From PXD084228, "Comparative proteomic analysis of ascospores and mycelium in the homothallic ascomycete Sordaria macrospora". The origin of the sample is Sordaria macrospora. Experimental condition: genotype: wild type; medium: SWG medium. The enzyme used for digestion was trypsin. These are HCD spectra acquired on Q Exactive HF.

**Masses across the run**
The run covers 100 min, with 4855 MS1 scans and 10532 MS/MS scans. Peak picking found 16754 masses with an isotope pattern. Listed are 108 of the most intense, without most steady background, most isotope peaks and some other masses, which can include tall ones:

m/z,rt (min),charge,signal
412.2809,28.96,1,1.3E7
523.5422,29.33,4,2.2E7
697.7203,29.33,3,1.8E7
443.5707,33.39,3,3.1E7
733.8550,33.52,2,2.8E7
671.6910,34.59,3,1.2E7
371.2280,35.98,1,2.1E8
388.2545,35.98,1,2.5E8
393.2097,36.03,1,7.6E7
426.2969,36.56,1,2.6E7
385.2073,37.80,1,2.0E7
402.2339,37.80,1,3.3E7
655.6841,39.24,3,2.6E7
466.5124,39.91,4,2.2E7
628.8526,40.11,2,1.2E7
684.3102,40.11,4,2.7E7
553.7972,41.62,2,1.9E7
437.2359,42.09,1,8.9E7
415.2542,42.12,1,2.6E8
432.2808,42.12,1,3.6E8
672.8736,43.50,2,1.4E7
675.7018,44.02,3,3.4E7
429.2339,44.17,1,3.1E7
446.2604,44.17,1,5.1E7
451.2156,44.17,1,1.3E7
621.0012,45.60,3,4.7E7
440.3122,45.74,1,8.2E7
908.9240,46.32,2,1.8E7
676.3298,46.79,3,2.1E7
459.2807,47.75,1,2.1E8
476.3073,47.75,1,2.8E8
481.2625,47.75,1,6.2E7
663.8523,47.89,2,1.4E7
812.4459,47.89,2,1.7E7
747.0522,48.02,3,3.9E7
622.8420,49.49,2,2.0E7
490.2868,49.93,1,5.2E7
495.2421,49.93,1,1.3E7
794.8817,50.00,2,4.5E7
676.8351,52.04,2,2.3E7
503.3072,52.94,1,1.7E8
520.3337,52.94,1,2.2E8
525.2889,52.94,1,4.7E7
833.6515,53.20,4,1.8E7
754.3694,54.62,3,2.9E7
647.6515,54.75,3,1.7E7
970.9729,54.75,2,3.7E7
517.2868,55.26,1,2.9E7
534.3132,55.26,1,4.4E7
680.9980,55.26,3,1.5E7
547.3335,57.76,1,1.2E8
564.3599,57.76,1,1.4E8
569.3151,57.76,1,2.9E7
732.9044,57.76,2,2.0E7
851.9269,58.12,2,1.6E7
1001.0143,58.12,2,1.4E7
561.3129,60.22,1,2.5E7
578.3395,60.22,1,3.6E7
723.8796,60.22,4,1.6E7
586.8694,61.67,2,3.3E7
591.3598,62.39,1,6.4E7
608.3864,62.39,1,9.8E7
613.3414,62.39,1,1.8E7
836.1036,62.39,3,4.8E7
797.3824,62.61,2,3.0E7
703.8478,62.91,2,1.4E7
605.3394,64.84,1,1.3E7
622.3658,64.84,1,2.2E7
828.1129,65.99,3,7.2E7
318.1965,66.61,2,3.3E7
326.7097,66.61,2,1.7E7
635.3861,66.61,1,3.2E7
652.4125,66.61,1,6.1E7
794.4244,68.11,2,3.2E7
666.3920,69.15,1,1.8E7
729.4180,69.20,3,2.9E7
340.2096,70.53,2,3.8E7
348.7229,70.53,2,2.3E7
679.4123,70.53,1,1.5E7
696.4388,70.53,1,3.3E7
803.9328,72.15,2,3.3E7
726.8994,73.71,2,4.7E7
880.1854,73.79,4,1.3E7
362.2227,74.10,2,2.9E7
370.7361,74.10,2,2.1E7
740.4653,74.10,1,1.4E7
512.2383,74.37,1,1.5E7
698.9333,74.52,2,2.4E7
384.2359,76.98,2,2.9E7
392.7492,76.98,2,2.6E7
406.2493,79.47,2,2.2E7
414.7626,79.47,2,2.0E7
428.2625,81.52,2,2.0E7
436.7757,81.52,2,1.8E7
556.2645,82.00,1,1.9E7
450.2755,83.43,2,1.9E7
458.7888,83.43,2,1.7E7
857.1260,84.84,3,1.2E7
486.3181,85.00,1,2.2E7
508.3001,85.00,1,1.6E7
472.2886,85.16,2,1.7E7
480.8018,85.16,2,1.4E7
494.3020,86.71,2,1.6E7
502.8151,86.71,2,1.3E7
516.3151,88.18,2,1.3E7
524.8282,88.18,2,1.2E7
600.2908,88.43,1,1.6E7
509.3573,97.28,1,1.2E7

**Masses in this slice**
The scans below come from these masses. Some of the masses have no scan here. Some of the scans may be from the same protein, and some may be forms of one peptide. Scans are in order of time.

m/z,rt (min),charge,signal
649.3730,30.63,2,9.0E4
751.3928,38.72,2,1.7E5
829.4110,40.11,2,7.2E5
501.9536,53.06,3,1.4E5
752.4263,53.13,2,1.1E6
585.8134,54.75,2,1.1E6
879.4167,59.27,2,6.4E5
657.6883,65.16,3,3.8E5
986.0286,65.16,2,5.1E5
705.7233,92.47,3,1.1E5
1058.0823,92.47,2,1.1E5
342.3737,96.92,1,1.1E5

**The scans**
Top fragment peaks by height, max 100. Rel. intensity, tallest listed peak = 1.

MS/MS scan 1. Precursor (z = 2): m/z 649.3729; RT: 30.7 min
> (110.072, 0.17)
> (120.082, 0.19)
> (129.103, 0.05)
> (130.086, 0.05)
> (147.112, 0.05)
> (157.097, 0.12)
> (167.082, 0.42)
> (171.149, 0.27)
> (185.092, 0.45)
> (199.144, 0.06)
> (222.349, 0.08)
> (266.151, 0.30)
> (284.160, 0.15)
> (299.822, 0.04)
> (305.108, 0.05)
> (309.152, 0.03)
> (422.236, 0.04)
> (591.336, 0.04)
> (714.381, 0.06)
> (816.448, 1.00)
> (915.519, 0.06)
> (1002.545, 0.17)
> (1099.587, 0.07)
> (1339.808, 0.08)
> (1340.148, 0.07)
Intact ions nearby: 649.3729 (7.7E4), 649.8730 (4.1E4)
Likeliest peptide: VVPSVPQTLTEK
Estimated confidence: 99%
Competing matches: none close
Explained peaks: y1 at 147.112; y5 at 591.336; y7 at 816.448; y8 at 915.519; y9 at 1002.545; y10 at 1099.587; b2 at 199.144; y1-H2O at 129.103; y1-NH3 at 130.086; a2 at 171.149; int PS-CO at 157.097; int PS-H2O at 167.082; int PS at 185.092; int VPS-H2O at 266.151; int VPS at 284.160

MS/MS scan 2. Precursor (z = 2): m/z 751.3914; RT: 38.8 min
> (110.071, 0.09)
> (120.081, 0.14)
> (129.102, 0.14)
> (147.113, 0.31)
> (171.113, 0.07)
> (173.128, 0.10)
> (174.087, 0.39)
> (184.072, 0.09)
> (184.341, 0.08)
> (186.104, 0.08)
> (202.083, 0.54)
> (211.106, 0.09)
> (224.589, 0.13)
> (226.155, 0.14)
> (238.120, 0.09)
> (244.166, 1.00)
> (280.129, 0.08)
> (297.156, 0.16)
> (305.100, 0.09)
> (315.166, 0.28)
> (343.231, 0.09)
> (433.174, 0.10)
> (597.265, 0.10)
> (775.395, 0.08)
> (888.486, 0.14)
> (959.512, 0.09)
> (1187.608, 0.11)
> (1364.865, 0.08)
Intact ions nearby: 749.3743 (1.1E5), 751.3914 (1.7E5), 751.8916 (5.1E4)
Likeliest peptide: NSINNALM(ox)GVEVPK
Estimated confidence: 99%
Competing matches: none close
Explained peaks: y1 at 147.113; y2 at 244.166; y3 at 343.231; y7 at 775.395; y8 at 888.486; y11 at 1187.608; b2 at 202.083; b3 at 315.166; y1-H2O at 129.102; y2-H2O at 226.155; b2-H2O at 184.072; b3-H2O at 297.156; b6-NH3 at 597.265; a2 at 174.087; int M(ox)GVE at 433.174

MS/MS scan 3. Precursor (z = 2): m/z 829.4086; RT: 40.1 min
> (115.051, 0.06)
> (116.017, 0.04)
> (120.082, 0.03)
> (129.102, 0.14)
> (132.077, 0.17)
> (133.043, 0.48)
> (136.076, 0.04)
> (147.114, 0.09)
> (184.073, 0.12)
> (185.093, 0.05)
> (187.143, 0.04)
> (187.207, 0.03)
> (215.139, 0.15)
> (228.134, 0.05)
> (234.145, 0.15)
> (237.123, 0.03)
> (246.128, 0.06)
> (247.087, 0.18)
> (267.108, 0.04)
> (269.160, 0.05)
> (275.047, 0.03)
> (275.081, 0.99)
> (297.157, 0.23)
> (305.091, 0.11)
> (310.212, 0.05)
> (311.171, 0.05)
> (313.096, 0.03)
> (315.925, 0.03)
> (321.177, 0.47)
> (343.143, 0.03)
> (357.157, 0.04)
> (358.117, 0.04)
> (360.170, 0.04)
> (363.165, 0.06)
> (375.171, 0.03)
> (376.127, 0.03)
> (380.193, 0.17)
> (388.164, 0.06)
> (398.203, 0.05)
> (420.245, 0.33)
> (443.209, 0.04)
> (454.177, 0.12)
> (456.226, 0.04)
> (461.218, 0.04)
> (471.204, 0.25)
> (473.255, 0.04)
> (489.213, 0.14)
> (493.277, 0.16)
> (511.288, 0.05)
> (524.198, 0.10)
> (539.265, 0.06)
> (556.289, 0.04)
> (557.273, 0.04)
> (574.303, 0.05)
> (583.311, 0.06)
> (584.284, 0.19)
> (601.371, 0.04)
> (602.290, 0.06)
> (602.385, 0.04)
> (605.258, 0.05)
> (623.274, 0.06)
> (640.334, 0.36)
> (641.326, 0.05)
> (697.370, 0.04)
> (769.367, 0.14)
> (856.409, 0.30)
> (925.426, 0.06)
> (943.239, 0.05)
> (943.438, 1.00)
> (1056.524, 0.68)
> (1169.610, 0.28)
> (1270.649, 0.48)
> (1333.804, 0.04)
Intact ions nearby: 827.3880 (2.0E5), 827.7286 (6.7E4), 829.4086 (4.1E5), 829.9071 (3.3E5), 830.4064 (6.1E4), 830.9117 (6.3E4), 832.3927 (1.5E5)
Likeliest peptide: unassigned

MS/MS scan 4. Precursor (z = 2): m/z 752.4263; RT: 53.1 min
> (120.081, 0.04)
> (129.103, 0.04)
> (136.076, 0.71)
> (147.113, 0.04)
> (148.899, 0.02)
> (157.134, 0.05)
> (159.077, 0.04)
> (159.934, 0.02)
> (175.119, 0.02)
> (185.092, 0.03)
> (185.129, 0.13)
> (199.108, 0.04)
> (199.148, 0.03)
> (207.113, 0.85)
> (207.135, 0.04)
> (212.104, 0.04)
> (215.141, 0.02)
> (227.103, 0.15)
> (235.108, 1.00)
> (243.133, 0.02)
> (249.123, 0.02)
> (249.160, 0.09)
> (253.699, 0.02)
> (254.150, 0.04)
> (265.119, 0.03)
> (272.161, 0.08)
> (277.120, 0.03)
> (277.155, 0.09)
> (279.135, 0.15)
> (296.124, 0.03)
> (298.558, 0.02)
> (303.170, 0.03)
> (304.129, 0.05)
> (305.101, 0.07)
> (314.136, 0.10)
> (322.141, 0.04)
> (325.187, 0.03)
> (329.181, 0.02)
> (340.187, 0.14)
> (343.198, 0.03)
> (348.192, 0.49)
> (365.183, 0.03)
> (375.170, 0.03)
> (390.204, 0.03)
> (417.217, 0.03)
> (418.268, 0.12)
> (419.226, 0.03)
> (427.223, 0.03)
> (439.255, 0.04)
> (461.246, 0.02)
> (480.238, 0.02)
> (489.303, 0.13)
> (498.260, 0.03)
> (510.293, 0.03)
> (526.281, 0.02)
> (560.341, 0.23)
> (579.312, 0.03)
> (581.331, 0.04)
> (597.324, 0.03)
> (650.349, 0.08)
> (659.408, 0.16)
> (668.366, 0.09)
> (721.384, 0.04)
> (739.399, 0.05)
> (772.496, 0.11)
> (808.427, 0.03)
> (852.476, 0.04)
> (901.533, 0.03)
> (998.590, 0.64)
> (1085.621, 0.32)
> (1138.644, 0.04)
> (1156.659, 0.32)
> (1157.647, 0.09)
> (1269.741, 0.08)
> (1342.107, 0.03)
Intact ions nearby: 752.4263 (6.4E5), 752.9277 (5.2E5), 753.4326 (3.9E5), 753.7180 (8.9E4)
Likeliest peptide: AYLASPEIVAASALK
Estimated confidence: 99%
Competing matches: none close
Explained peaks: y1 at 147.113; y4 at 418.268; y5 at 489.303; y6 at 560.341; y7 at 659.408; y8 at 772.496; y9 at 901.533; y10 at 998.590; y11 at 1085.621; y12 at 1156.659; y13 at 1269.741; b2 at 235.108; b3 at 348.192; b4 at 419.226; y1-H2O at 129.103; y12-H2O at 1138.644; a2 at 207.113; int LA-CO at 157.134; int AS at 159.077; int SP at 185.092; int LA at 185.129; int PE-CO at 199.108; int EI-CO at 215.141; int PE at 227.103; int EI at 243.133; int YL-CO at 249.160; int LAS-H2O at 254.150; int LAS at 272.161; int YL at 277.155; int SPE-H2O at 296.124; int SPE at 314.136; int VAAS at 329.181; int PEI at 340.187; int ASAL at 343.198; int SPEI at 427.223; int PEIV at 439.255; int PEIVA at 510.293; int PEIVAA at 581.331; immonium Y at 136.076

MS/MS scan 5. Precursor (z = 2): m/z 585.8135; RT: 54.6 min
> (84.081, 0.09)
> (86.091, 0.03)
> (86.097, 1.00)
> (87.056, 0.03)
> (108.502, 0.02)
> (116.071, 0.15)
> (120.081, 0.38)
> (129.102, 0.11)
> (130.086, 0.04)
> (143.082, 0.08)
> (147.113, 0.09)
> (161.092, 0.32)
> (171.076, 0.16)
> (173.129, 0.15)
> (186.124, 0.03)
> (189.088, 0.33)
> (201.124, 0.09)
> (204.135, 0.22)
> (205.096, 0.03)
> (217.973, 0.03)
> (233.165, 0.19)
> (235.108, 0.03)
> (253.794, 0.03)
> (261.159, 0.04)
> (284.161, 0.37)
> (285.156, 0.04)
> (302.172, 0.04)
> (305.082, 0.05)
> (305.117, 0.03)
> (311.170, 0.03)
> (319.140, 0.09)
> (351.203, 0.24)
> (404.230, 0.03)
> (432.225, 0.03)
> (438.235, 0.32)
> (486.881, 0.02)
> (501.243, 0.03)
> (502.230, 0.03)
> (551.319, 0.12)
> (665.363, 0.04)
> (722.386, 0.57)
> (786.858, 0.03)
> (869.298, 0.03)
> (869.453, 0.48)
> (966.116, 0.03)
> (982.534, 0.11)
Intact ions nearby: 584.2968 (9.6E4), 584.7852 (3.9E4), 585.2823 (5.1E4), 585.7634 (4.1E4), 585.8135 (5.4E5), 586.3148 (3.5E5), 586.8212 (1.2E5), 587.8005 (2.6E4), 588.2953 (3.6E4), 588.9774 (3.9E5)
Likeliest peptide: TSLFGNLSFGK
Estimated confidence: 99%
Competing matches: none close
Explained peaks: y1 at 147.113; y2 at 204.135; y3 at 351.203; y4 at 438.235; y5 at 551.319; y6 at 665.363; y7 at 722.386; y8 at 869.453; y9 at 982.534; b2 at 189.088; b3 at 302.172; y1-H2O at 129.102; y1-NH3 at 130.086; y2-H2O at 186.124; b2-H2O at 171.076; b3-H2O at 284.161; a2 at 161.092; int SL-CO at 173.129; int SL at 201.124; int FG at 205.096; int LF-CO at 233.165; int SF at 235.108; int LF at 261.159; int GNL at 285.156; int FGN at 319.140; int LFGN at 432.225; immonium K-NH3 at 84.081; immonium L/I at 86.097; immonium N at 87.056; immonium F at 120.081

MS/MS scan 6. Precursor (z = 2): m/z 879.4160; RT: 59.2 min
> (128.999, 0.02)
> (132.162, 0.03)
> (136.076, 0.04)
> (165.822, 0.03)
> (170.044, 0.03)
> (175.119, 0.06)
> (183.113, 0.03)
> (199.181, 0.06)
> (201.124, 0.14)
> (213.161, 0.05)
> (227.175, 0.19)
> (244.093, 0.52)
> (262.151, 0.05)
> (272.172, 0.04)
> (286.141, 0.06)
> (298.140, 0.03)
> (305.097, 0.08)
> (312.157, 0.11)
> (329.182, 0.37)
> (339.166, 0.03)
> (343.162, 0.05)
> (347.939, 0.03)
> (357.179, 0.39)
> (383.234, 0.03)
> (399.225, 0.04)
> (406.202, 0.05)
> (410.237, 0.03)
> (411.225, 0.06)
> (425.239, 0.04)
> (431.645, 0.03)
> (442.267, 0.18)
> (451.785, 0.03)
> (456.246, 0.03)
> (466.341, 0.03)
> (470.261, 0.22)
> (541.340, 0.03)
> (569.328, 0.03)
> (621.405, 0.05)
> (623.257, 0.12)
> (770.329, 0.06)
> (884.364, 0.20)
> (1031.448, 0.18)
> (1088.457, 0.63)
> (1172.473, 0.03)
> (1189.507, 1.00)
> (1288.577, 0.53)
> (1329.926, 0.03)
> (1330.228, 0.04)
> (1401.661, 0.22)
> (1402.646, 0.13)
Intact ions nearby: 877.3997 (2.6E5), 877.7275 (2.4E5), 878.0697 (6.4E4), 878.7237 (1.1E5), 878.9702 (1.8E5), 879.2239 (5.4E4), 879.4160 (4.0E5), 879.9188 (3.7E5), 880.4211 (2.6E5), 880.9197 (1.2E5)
Likeliest peptide: AGDILVTGFNFGC(cam)GSSR
Estimated confidence: 99%
Competing matches: none close
Explained peaks: y1 at 175.119; y2 at 262.151; y4 at 406.202; y6 at 623.257; y7 at 770.329; y8 at 884.364; y9 at 1031.448; y10 at 1088.457; y11 at 1189.507; y12 at 1288.577; y13 at 1401.661; b3 at 244.093; b4 at 357.179; b5 at 470.261; b6 at 569.328; y11-NH3 at 1172.473; b4-H2O at 339.166; a4 at 329.182; a5 at 442.267; int VT-H2O at 183.113; int IL-CO at 199.181; int VT at 201.124; int LV at 213.161; int IL at 227.175; int GDI at 286.141; int GDIL at 399.225

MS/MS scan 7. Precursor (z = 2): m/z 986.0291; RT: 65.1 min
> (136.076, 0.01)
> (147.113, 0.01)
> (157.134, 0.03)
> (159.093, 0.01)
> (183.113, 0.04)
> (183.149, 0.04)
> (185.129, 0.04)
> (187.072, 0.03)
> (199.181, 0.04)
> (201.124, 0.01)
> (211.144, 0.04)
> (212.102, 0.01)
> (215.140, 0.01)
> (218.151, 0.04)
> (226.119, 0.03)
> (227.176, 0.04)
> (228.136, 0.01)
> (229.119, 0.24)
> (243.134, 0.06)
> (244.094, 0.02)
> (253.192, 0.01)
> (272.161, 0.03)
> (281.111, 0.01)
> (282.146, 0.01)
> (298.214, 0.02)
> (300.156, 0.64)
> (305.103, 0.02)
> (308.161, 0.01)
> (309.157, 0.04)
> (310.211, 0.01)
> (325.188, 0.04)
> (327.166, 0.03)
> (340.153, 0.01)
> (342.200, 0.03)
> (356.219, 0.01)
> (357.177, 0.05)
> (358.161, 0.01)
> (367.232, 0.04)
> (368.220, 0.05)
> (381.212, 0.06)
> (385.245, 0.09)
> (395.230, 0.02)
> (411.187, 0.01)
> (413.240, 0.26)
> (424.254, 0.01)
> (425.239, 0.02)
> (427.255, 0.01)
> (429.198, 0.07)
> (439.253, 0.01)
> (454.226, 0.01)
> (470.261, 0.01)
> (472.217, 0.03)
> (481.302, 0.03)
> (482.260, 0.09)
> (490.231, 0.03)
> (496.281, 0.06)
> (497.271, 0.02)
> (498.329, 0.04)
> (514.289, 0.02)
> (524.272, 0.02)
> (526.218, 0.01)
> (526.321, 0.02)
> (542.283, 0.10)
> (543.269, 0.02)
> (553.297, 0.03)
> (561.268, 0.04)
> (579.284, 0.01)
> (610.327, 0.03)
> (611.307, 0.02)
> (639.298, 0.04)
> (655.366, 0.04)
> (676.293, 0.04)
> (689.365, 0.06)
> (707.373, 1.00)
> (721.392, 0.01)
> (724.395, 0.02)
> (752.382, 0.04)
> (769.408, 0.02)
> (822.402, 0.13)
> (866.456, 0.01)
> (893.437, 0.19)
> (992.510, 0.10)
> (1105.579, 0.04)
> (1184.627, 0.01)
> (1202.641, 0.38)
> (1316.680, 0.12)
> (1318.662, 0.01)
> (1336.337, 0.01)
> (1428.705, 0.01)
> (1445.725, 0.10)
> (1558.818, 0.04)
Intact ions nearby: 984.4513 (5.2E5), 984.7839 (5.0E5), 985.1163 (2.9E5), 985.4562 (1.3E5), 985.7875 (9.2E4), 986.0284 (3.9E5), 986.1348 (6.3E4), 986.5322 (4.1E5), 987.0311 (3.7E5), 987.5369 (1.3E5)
Likeliest peptide: IDALLENPLVADPGATYAK
Estimated confidence: 99%
Competing matches: none close
Explained peaks: y1 at 147.113; y2 at 218.151; y3 at 381.212; y4 at 482.260; y5 at 553.297; y6 at 610.327; y7 at 707.373; y8 at 822.402; y9 at 893.437; y10 at 992.510; y11 at 1105.579; y12 at 1202.641; y13 at 1316.680; y14 at 1445.725; y15 at 1558.818; b2 at 229.119; b3 at 300.156; b4 at 413.240; b5 at 526.321; b6 at 655.366; b7 at 769.408; b8 at 866.456; y7-H2O at 689.365; y12-H2O at 1184.627; y14-NH3 at 1428.705; b3-H2O at 282.146; b4-H2O at 395.230; b7-NH3 at 752.382; a2 at 201.124; a3 at 272.161; a4 at 385.245; a5 at 498.329; int AL-CO at 157.134; int PL-CO at 183.149; int AL at 185.129; int DA at 187.072; int LL-CO at 199.181; int PL at 211.144; int NP at 212.102; int LE-CO at 215.140; int PGA at 226.119; int LL at 227.176; int LE at 243.134; int EN at 244.094; int ALL at 298.214; int PLV at 310.211; int NPL at 325.188; int PGAT at 327.166; int LLE at 356.219; int LEN at 357.177; int NPLV at 424.254; int ALLE at 427.255; int LENP at 454.226; int LLEN at 470.261; int PGATY at 490.231; int PGATYA at 561.268; immonium Y at 136.076

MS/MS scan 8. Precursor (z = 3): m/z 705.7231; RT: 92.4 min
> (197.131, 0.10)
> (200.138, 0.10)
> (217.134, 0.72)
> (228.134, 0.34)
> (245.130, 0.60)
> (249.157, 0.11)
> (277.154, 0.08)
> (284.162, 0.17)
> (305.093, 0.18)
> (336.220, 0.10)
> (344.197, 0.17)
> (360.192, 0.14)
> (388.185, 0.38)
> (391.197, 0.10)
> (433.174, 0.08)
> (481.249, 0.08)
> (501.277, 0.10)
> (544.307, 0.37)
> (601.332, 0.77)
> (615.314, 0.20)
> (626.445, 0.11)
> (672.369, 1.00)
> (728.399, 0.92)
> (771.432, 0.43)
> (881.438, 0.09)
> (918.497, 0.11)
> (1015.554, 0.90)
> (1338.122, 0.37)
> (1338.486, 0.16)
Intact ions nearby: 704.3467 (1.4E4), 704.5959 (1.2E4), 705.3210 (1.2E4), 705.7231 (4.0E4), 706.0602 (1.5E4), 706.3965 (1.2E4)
Likeliest peptide: (pyro)-QLYLNLSTLAPFVAGPNSVK
Estimated confidence: 99%
Competing matches: none close
Explained peaks: y5 at 544.307; y6 at 601.332; y7 at 672.369; y8 at 771.432; y9 at 918.497; y10 at 1015.554; b3 at 388.185; b4 at 501.277; b5 at 615.314; b6 at 728.399; a2 at 197.131; a3 at 360.192; int LN-CO at 200.138; int PF-CO at 217.134; int LN at 228.134; int PF at 245.130; int LY-CO at 249.157; int LY at 277.154; int PFV at 344.197; int YLN at 391.197

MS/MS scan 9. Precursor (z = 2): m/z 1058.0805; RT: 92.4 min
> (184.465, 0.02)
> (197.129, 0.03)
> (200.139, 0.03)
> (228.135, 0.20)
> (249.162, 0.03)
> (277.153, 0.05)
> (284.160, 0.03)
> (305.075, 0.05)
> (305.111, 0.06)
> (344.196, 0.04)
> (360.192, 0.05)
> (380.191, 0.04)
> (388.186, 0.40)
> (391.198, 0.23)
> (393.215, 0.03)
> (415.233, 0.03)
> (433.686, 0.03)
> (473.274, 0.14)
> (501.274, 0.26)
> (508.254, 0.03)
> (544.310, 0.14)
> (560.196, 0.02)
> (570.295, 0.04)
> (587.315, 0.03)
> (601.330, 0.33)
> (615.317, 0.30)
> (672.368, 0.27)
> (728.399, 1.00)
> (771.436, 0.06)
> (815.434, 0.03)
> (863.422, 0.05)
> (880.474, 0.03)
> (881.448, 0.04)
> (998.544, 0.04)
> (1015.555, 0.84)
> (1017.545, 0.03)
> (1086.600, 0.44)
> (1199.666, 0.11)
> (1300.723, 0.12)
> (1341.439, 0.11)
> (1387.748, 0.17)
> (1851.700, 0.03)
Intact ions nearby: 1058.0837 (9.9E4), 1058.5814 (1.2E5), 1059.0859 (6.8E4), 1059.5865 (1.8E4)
The same neutral mass as scan 8, in a different charge state and at about the same time. Recurring here: that scan's b4, b5, b6, y5, y6, y7, y8 and y10.
Likeliest peptide: (pyro)-QLYLNLSTLAPFVAGPNSVK
Estimated confidence: 99%
Competing matches: none close
Explained peaks: y5 at 544.310; y6 at 601.330; y7 at 672.368; y8 at 771.436; y10 at 1015.555; y11 at 1086.600; y12 at 1199.666; y13 at 1300.723; y14 at 1387.748; b3 at 388.186; b4 at 501.274; b5 at 615.317; b6 at 728.399; b7 at 815.434; y10-NH3 at 998.544; a2 at 197.129; a3 at 360.192; a4 at 473.274; a5 at 587.315; int LN-CO at 200.139; int LN at 228.135; int LY-CO at 249.162; int LY at 277.153; int PFV at 344.196; int YLN at 391.198; int APFV at 415.233

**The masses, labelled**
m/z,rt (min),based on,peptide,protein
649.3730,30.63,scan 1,VVPSVPQTLTEK,"Homoaconitase, mitochondrial (A0A8S8ZMY5)"
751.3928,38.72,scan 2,NSINNALM(ox)GVEVPK,"Homoaconitase, mitochondrial (A0A8S8ZMY5)"
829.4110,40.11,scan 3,unknown,-
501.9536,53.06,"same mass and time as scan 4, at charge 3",AYLASPEIVAASALK,"Homoaconitase, mitochondrial (A0A8S8ZMY5)"
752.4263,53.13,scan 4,AYLASPEIVAASALK,"Homoaconitase, mitochondrial (A0A8S8ZMY5)"
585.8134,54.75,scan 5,TSLFGNLSFGK,PH domain-containing protein (A0A8S9A1B3)
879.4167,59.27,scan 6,AGDILVTGFNFGC(cam)GSSR,"Homoaconitase, mitochondrial (A0A8S8ZMY5)"
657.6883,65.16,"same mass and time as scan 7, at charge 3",IDALLENPLVADPGATYAK,"Homoaconitase, mitochondrial (A0A8S8ZMY5)"
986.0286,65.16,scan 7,IDALLENPLVADPGATYAK,"Homoaconitase, mitochondrial (A0A8S8ZMY5)"
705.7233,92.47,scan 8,(pyro)-QLYLNLSTLAPFVAGPNSVK,"Homoaconitase, mitochondrial (A0A8S8ZMY5)"
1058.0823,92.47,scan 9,(pyro)-QLYLNLSTLAPFVAGPNSVK,"Homoaconitase, mitochondrial (A0A8S8ZMY5)"
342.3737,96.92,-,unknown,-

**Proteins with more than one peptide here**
- Scans 1, 2, 4, 6, 7, 8 and 9: 6 peptides of Homoaconitase, mitochondrial (SMACR_05116, A0A8S8ZMY5). These scans cover residues 67-78, 336-374, 502-516, 650-666 and 693-706 of its 777 residues.